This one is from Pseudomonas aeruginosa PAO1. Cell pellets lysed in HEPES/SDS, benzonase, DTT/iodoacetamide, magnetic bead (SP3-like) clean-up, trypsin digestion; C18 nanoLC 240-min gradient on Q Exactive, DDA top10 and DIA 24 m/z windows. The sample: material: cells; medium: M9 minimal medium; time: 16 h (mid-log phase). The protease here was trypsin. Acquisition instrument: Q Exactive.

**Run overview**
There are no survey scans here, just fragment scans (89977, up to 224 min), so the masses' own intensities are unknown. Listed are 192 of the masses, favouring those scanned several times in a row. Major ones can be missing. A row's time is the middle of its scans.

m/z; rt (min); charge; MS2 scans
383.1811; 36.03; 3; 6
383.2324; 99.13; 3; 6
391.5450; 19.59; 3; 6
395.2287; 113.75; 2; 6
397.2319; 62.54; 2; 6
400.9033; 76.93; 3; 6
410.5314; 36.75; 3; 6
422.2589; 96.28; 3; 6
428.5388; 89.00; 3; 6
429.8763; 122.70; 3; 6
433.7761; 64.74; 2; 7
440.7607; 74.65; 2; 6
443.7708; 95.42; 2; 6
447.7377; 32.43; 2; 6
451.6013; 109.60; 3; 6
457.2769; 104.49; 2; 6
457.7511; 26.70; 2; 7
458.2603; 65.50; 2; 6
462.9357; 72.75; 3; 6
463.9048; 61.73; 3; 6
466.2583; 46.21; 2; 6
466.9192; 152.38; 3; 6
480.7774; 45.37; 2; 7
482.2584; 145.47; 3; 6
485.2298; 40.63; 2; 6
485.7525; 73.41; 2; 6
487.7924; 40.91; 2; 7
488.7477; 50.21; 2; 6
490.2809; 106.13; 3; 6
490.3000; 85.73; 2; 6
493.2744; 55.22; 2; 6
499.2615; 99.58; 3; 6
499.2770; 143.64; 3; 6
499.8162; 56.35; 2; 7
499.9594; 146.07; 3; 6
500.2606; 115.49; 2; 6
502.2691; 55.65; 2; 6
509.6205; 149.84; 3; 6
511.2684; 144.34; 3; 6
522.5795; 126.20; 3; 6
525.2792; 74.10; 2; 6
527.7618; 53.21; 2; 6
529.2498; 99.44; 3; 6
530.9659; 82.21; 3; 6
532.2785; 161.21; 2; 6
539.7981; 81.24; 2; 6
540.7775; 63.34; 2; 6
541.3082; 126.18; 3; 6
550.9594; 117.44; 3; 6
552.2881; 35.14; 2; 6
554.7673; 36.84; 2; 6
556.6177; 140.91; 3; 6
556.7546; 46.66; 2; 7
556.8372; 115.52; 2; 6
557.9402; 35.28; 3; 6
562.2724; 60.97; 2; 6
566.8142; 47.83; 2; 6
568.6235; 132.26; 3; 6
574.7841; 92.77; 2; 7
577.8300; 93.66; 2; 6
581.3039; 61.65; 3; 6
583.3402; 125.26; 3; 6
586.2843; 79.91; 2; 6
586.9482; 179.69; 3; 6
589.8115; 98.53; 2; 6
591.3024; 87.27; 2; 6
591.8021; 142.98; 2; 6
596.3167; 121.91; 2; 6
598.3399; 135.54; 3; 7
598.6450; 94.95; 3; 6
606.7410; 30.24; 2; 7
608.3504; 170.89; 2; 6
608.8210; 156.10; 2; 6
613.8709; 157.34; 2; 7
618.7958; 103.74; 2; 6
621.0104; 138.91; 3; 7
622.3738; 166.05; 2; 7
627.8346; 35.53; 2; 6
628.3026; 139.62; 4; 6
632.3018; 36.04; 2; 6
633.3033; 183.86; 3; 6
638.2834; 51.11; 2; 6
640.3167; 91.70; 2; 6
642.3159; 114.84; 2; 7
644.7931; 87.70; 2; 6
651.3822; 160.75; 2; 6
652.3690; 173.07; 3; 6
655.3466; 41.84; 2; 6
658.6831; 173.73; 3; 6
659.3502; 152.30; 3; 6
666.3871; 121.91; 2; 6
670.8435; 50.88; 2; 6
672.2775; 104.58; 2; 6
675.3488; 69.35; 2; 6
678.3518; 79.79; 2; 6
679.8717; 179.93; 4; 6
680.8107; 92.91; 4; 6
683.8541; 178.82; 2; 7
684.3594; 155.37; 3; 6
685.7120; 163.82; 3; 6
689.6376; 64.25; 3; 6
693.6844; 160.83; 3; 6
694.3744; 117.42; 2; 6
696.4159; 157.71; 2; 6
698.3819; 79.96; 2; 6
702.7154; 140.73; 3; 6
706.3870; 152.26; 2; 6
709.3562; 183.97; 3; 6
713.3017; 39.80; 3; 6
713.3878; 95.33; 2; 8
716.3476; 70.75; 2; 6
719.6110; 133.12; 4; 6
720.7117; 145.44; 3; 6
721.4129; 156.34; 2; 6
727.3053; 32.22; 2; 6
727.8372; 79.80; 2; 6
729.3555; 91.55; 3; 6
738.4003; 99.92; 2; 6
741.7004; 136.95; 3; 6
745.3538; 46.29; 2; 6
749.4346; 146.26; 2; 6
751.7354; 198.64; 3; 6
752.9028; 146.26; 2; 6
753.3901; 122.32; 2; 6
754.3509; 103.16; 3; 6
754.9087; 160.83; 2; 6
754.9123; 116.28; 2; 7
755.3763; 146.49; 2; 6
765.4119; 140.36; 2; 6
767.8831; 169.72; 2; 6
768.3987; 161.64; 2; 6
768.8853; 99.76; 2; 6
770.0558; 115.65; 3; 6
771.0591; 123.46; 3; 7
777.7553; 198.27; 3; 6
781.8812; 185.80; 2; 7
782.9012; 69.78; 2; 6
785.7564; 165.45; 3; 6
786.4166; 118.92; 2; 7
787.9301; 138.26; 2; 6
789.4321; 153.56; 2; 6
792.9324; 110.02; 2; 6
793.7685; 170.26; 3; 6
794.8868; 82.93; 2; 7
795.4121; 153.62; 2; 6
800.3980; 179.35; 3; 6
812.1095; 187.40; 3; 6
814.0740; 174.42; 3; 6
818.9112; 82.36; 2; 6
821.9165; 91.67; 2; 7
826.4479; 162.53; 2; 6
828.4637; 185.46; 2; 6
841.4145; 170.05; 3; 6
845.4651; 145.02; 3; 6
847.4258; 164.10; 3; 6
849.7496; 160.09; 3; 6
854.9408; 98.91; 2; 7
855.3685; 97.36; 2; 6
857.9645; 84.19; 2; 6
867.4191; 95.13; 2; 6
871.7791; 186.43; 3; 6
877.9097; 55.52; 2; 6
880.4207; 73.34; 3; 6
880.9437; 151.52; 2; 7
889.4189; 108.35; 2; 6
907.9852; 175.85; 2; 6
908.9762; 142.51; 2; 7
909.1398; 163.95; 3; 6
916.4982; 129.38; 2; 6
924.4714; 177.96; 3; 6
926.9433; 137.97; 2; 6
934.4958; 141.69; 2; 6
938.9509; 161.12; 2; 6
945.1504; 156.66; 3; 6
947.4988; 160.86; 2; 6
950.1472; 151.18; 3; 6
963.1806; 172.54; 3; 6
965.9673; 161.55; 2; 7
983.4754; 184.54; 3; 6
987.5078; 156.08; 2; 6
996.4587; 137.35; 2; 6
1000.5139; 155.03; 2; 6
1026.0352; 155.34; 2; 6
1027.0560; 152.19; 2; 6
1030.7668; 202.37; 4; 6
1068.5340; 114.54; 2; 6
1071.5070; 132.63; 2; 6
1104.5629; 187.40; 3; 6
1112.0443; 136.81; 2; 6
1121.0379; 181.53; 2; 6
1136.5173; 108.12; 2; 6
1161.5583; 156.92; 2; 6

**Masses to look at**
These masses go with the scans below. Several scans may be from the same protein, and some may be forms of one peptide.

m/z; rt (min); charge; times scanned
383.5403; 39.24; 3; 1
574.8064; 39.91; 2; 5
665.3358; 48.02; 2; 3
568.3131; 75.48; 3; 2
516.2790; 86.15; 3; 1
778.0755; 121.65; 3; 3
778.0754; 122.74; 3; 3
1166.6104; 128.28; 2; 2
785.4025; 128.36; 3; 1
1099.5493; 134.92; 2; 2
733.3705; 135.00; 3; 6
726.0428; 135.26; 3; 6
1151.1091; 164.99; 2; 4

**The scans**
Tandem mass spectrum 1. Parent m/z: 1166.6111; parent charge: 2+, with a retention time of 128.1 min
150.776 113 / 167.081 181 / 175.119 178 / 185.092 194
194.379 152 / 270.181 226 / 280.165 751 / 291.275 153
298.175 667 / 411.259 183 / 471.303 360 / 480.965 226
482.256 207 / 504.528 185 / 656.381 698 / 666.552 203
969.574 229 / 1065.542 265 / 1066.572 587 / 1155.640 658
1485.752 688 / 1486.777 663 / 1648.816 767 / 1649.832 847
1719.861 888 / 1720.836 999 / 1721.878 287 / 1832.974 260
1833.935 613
Possible identities:
- TTPSIIAYTNDGETLVGQPAKR, fairly confident
From: Chaperone protein DnaK (dnaK, Q9HV43)
Assigned peaks: 1719.861 -> y(16), 1649.832 -> y(15) 13C, 1648.816 -> y(15), 280.165 -> internal PSI-H2O, 656.381 -> y(6), 1485.752 -> y(14), 298.175 -> internal PSI, 1155.640 -> y(11), 471.303 -> y(4), 1065.542 -> y(20)^2, 1832.974 -> y(17), 969.574 -> y(9), 270.181 -> internal LVG, 482.256 -> b(5)-H2O, 185.092 -> b(2)-H2O, 411.259 -> internal PSII, 175.119 -> y(1)

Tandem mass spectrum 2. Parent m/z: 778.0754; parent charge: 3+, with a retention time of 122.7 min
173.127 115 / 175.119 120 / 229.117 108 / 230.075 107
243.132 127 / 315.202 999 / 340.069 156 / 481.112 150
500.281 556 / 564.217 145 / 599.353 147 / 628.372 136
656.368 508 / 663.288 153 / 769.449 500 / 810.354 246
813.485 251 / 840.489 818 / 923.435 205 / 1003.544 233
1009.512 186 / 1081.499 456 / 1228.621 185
Possible identities:
- RTTPSIIAYTNDGETLVGQPAK, fairly confident
From: Chaperone protein DnaK (dnaK, Q9HV43)
Assigned peaks: 315.202 -> y(3), 840.489 -> b(8), 500.281 -> y(5), 656.368 -> b(6), 769.449 -> b(7), 813.485 -> y(8), 1003.544 -> b(9), 1009.512 -> b(19)^2, 1228.621 -> y(12), 599.353 -> y(6), 628.372 -> a(6), 230.075 -> internal ND

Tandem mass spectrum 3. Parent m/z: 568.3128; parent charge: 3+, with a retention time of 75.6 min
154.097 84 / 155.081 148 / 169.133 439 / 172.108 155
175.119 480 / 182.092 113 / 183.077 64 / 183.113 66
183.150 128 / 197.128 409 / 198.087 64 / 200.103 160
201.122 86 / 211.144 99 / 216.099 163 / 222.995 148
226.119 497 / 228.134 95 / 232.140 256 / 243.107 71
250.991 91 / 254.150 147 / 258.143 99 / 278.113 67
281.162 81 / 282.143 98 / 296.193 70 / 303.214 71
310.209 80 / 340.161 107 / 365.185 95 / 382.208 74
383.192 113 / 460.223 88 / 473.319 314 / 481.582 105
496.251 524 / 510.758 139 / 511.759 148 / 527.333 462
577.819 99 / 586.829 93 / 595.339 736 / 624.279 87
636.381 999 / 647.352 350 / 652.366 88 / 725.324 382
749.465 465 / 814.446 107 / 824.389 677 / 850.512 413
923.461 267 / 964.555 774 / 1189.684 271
Possible identities:
- QAVTNPQNTLYAVKR, confident
From: Chaperone protein DnaK (dnaK, Q9HV43)
Assigned peaks: 636.381 -> y(5), 964.555 -> y(8), 595.339 -> y(10)^2, 496.251 -> b(5)-H2O, 226.119 -> internal PQ, 175.119 -> y(1), 749.465 -> y(6), 850.512 -> y(7), 473.319 -> y(4), 216.099 -> internal TN, 200.103 -> b(2), 172.108 -> a(2), 383.192 -> b(4)-NH3, 182.092 -> b(2)-H2O, 340.161 -> internal NPQ, 282.143 -> b(3)-NH3, 586.829 -> y(10)-NH3^2, 652.366 -> y(11)^2, 201.122 -> internal VT, 281.162 -> b(3)-H2O, 382.208 -> b(4)-H2O, 243.107 -> internal QN, 303.214 -> y(2), 183.113 -> internal VT-H2O, 198.087 -> internal TN-H2O, 183.077 -> b(2)-NH3

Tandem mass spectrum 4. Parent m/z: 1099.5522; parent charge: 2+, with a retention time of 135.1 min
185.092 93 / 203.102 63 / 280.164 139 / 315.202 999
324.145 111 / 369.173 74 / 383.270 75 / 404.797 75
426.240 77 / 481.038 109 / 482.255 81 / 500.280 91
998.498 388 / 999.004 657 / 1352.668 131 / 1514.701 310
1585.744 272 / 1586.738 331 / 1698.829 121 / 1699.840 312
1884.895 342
Possible identities:
- TTPSIIAYTNDGETLVGQPAK with a sodium ion in place of a proton (+21.982 Da); the site is not settled, tentative
From: Chaperone protein DnaK (dnaK, Q9HV43), if the peptide is right
Assigned peaks: 315.202 -> y(3), 999.004 -> y(19)^2 13C, 998.498 -> y(19)^2, 1586.738 -> y(15) 13C, 1514.701 -> y(14), 1585.744 -> y(15), 1698.829 -> b(16), 185.092 -> b(2)-H2O, 500.280 -> b(5), 482.255 -> b(5)-H2O, 426.240 -> y(4)-NH3, 369.173 -> b(4)-H2O, 203.102 -> b(2)

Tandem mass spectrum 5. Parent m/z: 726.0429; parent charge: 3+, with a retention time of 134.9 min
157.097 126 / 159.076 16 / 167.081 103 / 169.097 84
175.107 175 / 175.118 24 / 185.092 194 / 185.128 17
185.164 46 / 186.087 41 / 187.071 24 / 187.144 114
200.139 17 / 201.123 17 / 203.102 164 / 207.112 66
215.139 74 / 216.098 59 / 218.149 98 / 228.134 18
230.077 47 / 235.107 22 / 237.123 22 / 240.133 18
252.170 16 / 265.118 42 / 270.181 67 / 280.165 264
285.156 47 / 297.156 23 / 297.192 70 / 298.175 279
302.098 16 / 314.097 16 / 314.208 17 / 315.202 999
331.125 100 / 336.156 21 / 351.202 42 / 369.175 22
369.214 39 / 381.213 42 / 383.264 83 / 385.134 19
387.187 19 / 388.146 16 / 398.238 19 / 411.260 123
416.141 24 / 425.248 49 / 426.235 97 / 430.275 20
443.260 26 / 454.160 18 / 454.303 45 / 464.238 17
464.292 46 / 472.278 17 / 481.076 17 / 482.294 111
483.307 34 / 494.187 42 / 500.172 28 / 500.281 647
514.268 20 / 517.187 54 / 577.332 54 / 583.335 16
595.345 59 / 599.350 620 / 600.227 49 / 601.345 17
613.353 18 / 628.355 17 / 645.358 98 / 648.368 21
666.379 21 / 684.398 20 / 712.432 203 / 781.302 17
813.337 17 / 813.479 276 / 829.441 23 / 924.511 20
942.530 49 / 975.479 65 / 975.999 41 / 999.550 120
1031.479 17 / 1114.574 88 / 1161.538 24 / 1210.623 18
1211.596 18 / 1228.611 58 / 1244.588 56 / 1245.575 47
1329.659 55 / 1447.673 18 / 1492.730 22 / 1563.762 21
Relative to scan 2, this peptide measures about 156.10 Da lighter. The peaks in common include scan 2's y(3), y(6), y(8) and y(12). Shifted by that mass: scan 2's b(7) to 613.353 (b(6) here), b(8) to 684.398 (b(7) here).
Possible identities:
- TTPSIIAYTNDGETLVGQPAK, confident
From: Chaperone protein DnaK (dnaK, Q9HV43)
Assigned peaks: 315.202 -> y(3), 599.350 -> y(6), 298.175 -> y(3)-NH3, 813.479 -> y(8), 712.432 -> y(7), 185.092 -> b(2)-H2O, 175.107 -> a(2), 203.102 -> b(2), 157.097 -> internal VG, 411.260 -> internal PSII, 999.550 -> y(10), 187.144 -> internal TL-CO, 482.294 -> internal PSIIA, 331.125 -> internal TND, 645.358 -> internal PSIIAY, 218.149 -> y(2), 426.235 -> y(4)-NH3, 1114.574 -> y(11), 169.097 -> internal PA, 215.139 -> internal TL, 297.192 -> y(3)-H2O, 270.181 -> internal LVG, 207.112 -> internal AY-CO, 216.098 -> internal TN, 595.345 -> b(6)-H2O, 1228.611 -> y(12), 1329.659 -> y(13), 425.248 -> y(4)-H2O, 942.530 -> y(9), 285.156 -> internal VGQ, 230.077 -> internal ND, 494.187 -> internal YTND, 265.118 -> internal YT, 186.087 -> internal GQ, 443.260 -> y(4), 187.071 -> internal GE, 416.141 -> internal NDGE, 297.156 -> internal QPA, 829.441 -> b(8)-H2O, 237.123 -> internal YT-CO, 369.175 -> b(4)-H2O, 1492.730 -> y(14), 235.107 -> internal AY, 336.156 -> internal AYT, 1563.762 -> y(15), 666.379 -> b(7)-H2O, 684.398 -> b(7), 924.511 -> y(9)-H2O, 387.187 -> b(4), 398.238 -> y(8)-H2O^2, 1447.673 -> b(14)-NH3, 613.353 -> b(6), 1211.596 -> y(12)-NH3, 200.139 -> y(2)-H2O, 185.128 -> internal IA, 314.208 -> internal SII, 201.123 -> y(2)-NH3, 388.146 -> internal TNDG, 302.098 -> internal DGE, 159.076 -> internal GE-CO

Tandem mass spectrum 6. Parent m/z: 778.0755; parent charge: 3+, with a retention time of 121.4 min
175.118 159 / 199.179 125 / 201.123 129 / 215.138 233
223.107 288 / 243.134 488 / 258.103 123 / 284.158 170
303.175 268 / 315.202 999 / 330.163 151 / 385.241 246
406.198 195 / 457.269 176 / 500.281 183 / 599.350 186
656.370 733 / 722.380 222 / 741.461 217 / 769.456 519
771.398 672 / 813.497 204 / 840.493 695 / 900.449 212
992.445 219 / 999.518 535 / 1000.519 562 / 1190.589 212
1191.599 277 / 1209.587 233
The same precursor as scan 2. Recurring here: scan 2's b(6), b(7), b(8), y(3), y(5) and y(6).
Possible identities:
- RTTPSIIAYTNDGETLVGQPAK, fairly confident
From: Chaperone protein DnaK (dnaK, Q9HV43)
Assigned peaks: 315.202 -> y(3), 656.370 -> b(6), 840.493 -> b(8), 769.456 -> b(7), 215.138 -> internal TL, 741.461 -> a(7), 599.350 -> y(6), 500.281 -> y(5), 201.123 -> y(2)-NH3

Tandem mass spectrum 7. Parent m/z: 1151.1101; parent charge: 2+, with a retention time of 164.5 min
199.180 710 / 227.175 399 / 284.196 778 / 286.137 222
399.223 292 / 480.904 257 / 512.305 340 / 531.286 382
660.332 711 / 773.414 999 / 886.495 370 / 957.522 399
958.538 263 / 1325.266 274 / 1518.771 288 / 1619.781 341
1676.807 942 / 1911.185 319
Possible identities:
- IIGIDLGTTNSC(+57.02)VAILENGNVK, confident
From: Chaperone protein DnaK (dnaK, Q9HV43)
Assigned peaks: 773.414 -> y(7), 1676.807 -> y(16), 284.196 -> b(3), 660.332 -> y(6), 199.180 -> a(2), 227.175 -> b(2), 957.522 -> y(9), 531.286 -> y(5), 886.495 -> y(8), 1619.781 -> y(15), 512.305 -> b(5), 399.223 -> internal IGID, 1518.771 -> y(14), 286.137 -> internal GID

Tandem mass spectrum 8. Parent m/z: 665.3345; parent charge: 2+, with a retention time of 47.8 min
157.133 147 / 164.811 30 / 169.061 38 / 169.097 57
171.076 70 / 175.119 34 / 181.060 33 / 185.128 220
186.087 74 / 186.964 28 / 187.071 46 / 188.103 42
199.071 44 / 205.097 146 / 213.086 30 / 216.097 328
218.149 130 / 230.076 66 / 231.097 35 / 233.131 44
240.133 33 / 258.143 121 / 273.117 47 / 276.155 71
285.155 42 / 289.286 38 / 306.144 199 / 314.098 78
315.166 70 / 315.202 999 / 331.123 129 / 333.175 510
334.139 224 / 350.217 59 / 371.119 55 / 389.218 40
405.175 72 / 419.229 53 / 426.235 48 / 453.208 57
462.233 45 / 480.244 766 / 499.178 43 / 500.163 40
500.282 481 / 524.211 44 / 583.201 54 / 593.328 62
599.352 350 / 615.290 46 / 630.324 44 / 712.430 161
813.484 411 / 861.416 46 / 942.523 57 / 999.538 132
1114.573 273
Compared with scan 5, the neutral mass is about 846.45 Da lighter. Recurring here: scan 5's y(2), y(3), y(6), y(7), y(8), y(9), y(10) and y(11).
Possible identities:
- TNDGETLVGQPAK, confident
From: Chaperone protein DnaK (dnaK, Q9HV43)
Assigned peaks: 315.202 -> y(3), 500.282 -> y(5), 813.484 -> y(8), 599.352 -> y(6), 216.097 -> b(2), 1114.573 -> y(11), 712.430 -> y(7), 999.538 -> y(10), 218.149 -> y(2), 331.123 -> b(3), 314.098 -> b(3)-NH3, 186.087 -> internal GQ, 230.076 -> internal ND, 942.523 -> y(9), 169.097 -> internal PA, 371.119 -> b(4)-NH3, 426.235 -> y(4)-NH3, 187.071 -> internal GE, 199.071 -> b(2)-NH3, 499.178 -> b(5)-H2O, 285.155 -> internal VGQ, 188.103 -> a(2), 500.163 -> b(5)-NH3, 169.061 -> internal GE-H2O, 231.097 -> internal ET, 213.086 -> internal ET-H2O

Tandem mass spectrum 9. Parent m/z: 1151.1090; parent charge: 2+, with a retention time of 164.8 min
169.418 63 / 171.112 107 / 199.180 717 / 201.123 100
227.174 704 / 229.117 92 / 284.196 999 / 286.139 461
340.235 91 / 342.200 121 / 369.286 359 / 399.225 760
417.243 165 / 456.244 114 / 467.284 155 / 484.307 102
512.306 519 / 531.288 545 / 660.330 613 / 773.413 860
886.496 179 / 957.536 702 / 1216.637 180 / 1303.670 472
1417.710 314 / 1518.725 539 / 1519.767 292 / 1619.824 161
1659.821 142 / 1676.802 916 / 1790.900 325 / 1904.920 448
Same precursor as scan 7 and at about the same time. The peaks in common include that scan's b(3), b(5), y(5), y(6), y(7), y(8), y(9) and y(16).
Possible identities:
- IIGIDLGTTNSC(+57.02)VAILENGNVK, confident
From: Chaperone protein DnaK (dnaK, Q9HV43)
Assigned peaks: 284.196 -> b(3), 1676.802 -> y(16), 773.413 -> y(7), 399.225 -> internal IGID, 199.180 -> a(2), 227.174 -> b(2), 957.536 -> y(9), 660.330 -> y(6), 531.288 -> y(5), 512.306 -> b(5), 1303.670 -> y(12), 286.139 -> internal GID, 1904.920 -> y(18), 1417.710 -> y(13), 1216.637 -> y(11), 886.496 -> y(8), 417.243 -> y(4), 1619.824 -> y(15), 1659.821 -> y(16)-NH3, 342.200 -> internal IDL, 171.112 -> internal IG, 201.123 -> internal ID-CO, 229.117 -> internal ID

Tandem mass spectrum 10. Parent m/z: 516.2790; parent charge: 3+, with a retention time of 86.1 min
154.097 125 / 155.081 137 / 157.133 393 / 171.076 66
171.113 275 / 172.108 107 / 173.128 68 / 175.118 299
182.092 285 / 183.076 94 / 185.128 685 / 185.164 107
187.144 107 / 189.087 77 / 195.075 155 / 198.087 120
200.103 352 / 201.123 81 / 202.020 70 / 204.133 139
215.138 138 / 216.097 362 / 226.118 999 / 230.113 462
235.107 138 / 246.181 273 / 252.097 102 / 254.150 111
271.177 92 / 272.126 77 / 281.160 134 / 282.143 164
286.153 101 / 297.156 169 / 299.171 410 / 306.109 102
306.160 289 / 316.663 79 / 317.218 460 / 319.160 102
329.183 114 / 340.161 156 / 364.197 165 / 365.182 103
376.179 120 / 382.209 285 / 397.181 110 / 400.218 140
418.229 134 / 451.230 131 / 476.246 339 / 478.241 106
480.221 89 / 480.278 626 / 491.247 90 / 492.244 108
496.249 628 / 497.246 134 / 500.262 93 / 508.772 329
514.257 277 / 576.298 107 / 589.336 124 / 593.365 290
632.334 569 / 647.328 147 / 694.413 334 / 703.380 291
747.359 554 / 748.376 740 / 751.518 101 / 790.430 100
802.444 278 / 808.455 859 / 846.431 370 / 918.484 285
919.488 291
Relative to scan 3, this peptide measures about 156.10 Da lighter. Recurring here: that scan's b(2). Moved by the same mass: that scan's y(4) to 317.218 (y(3) here), y(5) to 480.278 (y(4) here), y(6) to 593.365 (y(5) here), y(7) to 694.413 (y(6) here), y(8) to 808.455 (y(7) here).
Possible identities:
- QAVTNPQNTLYAVK, confident
From: Chaperone protein DnaK (dnaK, Q9HV43)
Assigned peaks: 808.455 -> y(7), 496.249 -> b(5)-H2O, 480.278 -> y(4), 317.218 -> y(3), 299.171 -> b(3), 200.103 -> b(2), 694.413 -> y(6), 508.772 -> y(9)-NH3^2, 919.488 -> y(8)-NH3, 593.365 -> y(5), 182.092 -> b(2)-H2O, 382.209 -> b(4)-H2O, 514.257 -> b(5), 246.181 -> y(2), 282.143 -> b(3)-NH3, 340.161 -> internal NPQ, 400.218 -> b(4), 281.160 -> b(3)-H2O, 329.183 -> internal NTL, 492.244 -> internal NTLY, 172.108 -> a(2), 183.076 -> b(2)-NH3, 271.177 -> a(3)

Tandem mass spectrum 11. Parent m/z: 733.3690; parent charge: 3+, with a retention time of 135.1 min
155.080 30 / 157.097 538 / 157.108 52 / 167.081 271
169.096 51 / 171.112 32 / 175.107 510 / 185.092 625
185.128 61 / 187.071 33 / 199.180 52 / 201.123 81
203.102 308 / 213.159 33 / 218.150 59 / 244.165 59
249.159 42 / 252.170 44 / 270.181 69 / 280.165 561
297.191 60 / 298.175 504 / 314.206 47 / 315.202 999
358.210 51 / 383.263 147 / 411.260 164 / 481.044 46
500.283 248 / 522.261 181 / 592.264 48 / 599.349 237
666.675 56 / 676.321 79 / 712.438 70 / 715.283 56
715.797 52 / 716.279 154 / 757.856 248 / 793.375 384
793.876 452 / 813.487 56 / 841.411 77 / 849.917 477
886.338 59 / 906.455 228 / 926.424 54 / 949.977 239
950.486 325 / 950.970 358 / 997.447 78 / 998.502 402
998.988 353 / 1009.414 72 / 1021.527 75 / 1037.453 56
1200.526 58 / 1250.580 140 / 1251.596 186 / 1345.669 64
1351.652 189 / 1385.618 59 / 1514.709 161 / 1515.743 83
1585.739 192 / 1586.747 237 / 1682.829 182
Compared with scan 5, the neutral mass is about 21.98 Da heavier. Recurring here: scan 5's b(2), y(2), y(3), y(6), y(7) and y(8). Moved by the same mass: scan 5's y(13) to 1351.652, y(14) to 1514.709, y(15) to 1585.739.
Possible identities:
- TTPSIIAYTNDGETLVGQPAK with a sodium ion in place of a proton (+21.982 Da) (unlocalised), fairly confident
From: Chaperone protein DnaK (dnaK, Q9HV43)
Assigned peaks: 315.202 -> y(3), 185.092 -> b(2)-H2O, 157.097 -> internal VG, 175.107 -> a(2), 298.175 -> y(3)-NH3, 849.917 -> y(16)^2, 793.876 -> y(15)^2 13C, 998.502 -> y(19)^2, 793.375 -> y(15)^2, 950.486 -> y(18)^2 13C, 203.102 -> b(2), 500.283 -> y(5), 757.856 -> y(14)^2, 949.977 -> y(18)^2, 599.349 -> y(6), 1586.747 -> y(15) 13C, 906.455 -> y(17)^2, 1585.739 -> y(15), 1351.652 -> y(13), 411.260 -> internal PSII, 1514.709 -> y(14), 201.123 -> y(2)-NH3, 676.321 -> y(13)^2, 841.411 -> y(16)-NH3^2, 712.438 -> y(7), 270.181 -> internal LVG, 185.128 -> internal IA, 297.191 -> y(3)-H2O, 218.150 -> y(2), 1385.618 -> b(13), 813.487 -> y(8), 169.096 -> internal PA, 314.206 -> internal SII, 213.159 -> internal LV, 187.071 -> internal GE

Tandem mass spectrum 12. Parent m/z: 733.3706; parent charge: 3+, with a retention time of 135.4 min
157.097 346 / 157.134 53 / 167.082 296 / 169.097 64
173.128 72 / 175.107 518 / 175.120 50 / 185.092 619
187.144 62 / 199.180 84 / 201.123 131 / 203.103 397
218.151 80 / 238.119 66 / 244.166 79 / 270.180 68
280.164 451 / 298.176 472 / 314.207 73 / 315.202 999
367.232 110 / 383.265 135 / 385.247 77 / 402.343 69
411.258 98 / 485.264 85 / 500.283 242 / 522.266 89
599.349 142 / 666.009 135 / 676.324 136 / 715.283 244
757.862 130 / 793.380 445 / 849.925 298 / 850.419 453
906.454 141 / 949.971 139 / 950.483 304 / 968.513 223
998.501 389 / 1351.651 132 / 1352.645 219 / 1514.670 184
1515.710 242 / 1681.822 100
Same precursor as scan 11 and at about the same time. The peaks in common include that scan's y(13), y(13)^2, y(14)^2, y(15)^2, y(16)^2, y(17)^2, y(18)^2 and y(19)^2.
Possible identities:
- TTPSIIAYTNDGETLVGQPAK plus a sodium ion in place of a proton (+21.982 Da), site not determined, fairly confident
From: Chaperone protein DnaK (dnaK, Q9HV43)
Assigned peaks: 315.202 -> y(3), 185.092 -> b(2)-H2O, 175.107 -> a(2), 298.176 -> y(3)-NH3, 793.380 -> y(15)^2, 203.103 -> b(2), 998.501 -> y(19)^2, 157.097 -> internal VG, 849.925 -> y(16)^2, 500.283 -> y(5), 599.349 -> y(6), 906.454 -> y(17)^2, 949.971 -> y(18)^2, 676.324 -> y(13)^2, 666.009 -> y(19)^3, 1351.651 -> y(13), 201.123 -> y(2)-NH3, 757.862 -> y(14)^2, 1681.822 -> b(16)-NH3, 411.258 -> internal PSII, 218.151 -> y(2), 385.247 -> internal SIIA, 314.207 -> internal SII, 270.180 -> internal LVG, 169.097 -> internal PA

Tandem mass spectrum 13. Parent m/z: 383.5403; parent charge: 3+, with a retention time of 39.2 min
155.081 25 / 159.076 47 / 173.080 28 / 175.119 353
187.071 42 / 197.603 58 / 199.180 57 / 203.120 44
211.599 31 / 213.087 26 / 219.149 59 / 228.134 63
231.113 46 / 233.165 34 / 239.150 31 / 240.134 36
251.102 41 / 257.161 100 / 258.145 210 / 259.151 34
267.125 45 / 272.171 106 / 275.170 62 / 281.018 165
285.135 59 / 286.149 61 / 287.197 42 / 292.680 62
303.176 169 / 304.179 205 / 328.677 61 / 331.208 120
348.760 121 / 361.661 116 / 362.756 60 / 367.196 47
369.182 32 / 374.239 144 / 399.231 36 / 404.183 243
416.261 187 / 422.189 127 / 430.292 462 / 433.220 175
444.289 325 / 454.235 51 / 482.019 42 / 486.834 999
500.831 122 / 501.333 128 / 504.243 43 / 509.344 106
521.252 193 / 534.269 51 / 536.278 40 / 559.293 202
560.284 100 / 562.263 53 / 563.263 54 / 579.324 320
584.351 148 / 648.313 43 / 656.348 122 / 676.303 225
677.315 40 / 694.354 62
Possible identities:
- RFEENVVQK, fairly confident
From: Chaperone protein DnaK (dnaK, Q9HV43)
Assigned peaks: 676.303 -> b(5), 258.145 -> y(2)-NH3, 304.179 -> b(2), 433.220 -> b(3), 374.239 -> y(3), 257.161 -> y(2)-H2O, 275.170 -> y(2), 562.263 -> b(4), 534.269 -> a(4), 648.313 -> a(5)

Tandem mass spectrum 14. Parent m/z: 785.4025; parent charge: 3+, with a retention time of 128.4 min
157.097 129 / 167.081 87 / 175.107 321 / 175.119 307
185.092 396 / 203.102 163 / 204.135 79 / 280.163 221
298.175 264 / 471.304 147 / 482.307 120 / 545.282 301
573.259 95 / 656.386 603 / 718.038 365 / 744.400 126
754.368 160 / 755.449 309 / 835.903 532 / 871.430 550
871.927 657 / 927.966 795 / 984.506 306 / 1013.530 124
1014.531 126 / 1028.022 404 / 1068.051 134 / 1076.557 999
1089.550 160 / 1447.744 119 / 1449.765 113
Against scan 1, the neutral mass is about 21.98 Da heavier. The peaks in common include scan 1's y(1), y(4) and y(6).
Possible identities:
- TTPSIIAYTNDGETLVGQPAKR + a sodium ion in place of a proton (+21.982 Da) (site open), fairly confident
From: Chaperone protein DnaK (dnaK, Q9HV43)
Assigned peaks: 1076.557 -> y(20)^2, 927.966 -> y(17)^2, 871.927 -> y(16)^2 13C, 656.386 -> y(6), 871.430 -> y(16)^2, 835.903 -> y(15)^2, 1028.022 -> y(19)^2, 185.092 -> b(2)-H2O, 718.038 -> y(20)^3, 175.107 -> a(2), 755.449 -> y(7), 175.119 -> y(1), 984.506 -> y(18)^2, 298.175 -> internal PSI, 280.163 -> internal PSI-H2O, 203.102 -> b(2), 754.368 -> y(14)^2, 471.304 -> y(4), 1068.051 -> y(20)-NH3^2, 157.097 -> internal VG

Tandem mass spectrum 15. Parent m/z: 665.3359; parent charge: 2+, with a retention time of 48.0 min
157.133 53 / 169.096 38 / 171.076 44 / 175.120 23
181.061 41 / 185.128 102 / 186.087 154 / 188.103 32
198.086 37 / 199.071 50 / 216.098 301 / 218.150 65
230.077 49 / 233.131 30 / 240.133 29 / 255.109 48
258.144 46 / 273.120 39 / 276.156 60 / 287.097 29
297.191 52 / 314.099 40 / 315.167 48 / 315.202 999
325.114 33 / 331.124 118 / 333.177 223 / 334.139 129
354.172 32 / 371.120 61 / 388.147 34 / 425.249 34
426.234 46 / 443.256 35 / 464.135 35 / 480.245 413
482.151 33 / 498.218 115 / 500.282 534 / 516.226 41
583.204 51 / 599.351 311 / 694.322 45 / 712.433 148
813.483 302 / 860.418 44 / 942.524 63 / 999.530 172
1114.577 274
The same precursor as scan 8 and at about the same time. Recurring here: that scan's y(2), y(3), y(5), y(6), y(7), y(8), y(9) and y(11).
Possible identities:
- TNDGETLVGQPAK, confident
From: Chaperone protein DnaK (dnaK, Q9HV43)
Assigned peaks: 315.202 -> y(3), 500.282 -> y(5), 599.351 -> y(6), 813.483 -> y(8), 216.098 -> b(2), 1114.577 -> y(11), 186.087 -> internal GQ, 712.433 -> y(7), 331.124 -> b(3), 218.150 -> y(2), 942.524 -> y(9), 371.120 -> b(4)-NH3, 297.191 -> y(3)-H2O, 199.071 -> b(2)-NH3, 230.077 -> internal ND, 426.234 -> y(4)-NH3, 314.099 -> b(3)-NH3, 169.096 -> internal PA, 198.086 -> b(2)-H2O, 443.256 -> y(4), 425.249 -> y(4)-H2O, 388.147 -> b(4), 188.103 -> a(2), 287.097 -> internal NDG

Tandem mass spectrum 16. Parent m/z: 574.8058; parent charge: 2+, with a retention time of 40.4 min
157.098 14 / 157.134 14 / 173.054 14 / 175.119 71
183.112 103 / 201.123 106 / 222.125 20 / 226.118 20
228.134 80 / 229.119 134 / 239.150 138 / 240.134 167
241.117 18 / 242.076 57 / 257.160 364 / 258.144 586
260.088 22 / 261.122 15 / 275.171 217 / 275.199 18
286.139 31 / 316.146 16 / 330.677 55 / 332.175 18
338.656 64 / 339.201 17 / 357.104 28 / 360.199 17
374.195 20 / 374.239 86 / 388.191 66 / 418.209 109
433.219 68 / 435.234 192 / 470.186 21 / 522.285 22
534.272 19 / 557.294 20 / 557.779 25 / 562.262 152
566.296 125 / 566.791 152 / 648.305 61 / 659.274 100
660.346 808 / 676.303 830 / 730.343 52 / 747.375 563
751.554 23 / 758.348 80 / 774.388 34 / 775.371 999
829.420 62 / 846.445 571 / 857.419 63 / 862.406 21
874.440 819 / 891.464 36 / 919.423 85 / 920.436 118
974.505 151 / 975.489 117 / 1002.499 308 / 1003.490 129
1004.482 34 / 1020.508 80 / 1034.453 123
Same neutral mass as scan 13, at another charge. The peaks in common include that scan's b(3), b(4), b(5), y(2) and y(3).
Possible identities:
- RFEENVVQK, confident
From: Chaperone protein DnaK (dnaK, Q9HV43)
Assigned peaks: 775.371 -> b(6), 676.303 -> b(5), 874.440 -> b(7), 258.144 -> y(2)-NH3, 846.445 -> a(7), 747.375 -> a(6), 257.160 -> y(2)-H2O, 1002.499 -> b(8), 275.171 -> y(2), 562.262 -> b(4), 974.505 -> a(8), 566.296 -> parent-NH3^2, 659.274 -> b(5)-NH3, 374.239 -> y(3), 758.348 -> b(6)-NH3, 228.134 -> internal VQ, 433.219 -> b(3), 388.191 -> b(6)^2, 338.656 -> b(5)^2, 857.419 -> b(7)-NH3, 648.305 -> a(5)
Further peaks fit a co-eluting peptide: LDGSDPQPYR (2+), giving 175.119 -> y(1), 229.119 -> b(2), 286.139 -> b(3), 435.234 -> y(3), 660.346 -> y(5), 862.406 -> y(7), 919.423 -> y(8), 1034.453 -> y(9)

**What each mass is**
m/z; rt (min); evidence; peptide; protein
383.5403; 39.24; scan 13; RFEENVVQK; dnaK
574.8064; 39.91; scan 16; RFEENVVQK; dnaK
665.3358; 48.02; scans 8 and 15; TNDGETLVGQPAK; dnaK
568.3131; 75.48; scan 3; QAVTNPQNTLYAVKR; dnaK
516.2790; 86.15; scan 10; QAVTNPQNTLYAVK; dnaK
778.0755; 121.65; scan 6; RTTPSIIAYTNDGETLVGQPAK; dnaK
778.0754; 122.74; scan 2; RTTPSIIAYTNDGETLVGQPAK; dnaK
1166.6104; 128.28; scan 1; TTPSIIAYTNDGETLVGQPAKR; dnaK
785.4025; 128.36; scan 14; TTPSIIAYTNDGETLVGQPAKR plus a sodium ion in place of a proton (+21.982 Da), site not determined; dnaK
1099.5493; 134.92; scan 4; TTPSIIAYTNDGETLVGQPAK plus a sodium ion in place of a proton (+21.982 Da), site not determined (only a guess); dnaK, if the peptide is right
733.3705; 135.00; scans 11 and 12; TTPSIIAYTNDGETLVGQPAK and a sodium ion in place of a proton (+21.982 Da), position not fixed by the fragments; dnaK
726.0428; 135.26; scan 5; TTPSIIAYTNDGETLVGQPAK; dnaK
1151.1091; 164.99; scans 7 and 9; IIGIDLGTTNSC(+57.02)VAILENGNVK; dnaK

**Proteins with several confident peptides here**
- Scans 1, 2, 3, 5, 6, 7, 8, 9, 10, 11, 12, 13, 14, 15 and 16: 8 peptides of Chaperone protein DnaK (dnaK, Q9HV43). These scans cover residues 4-25, 34-71 and 76-84 of its 637 residues. Scan 4 may belong here too.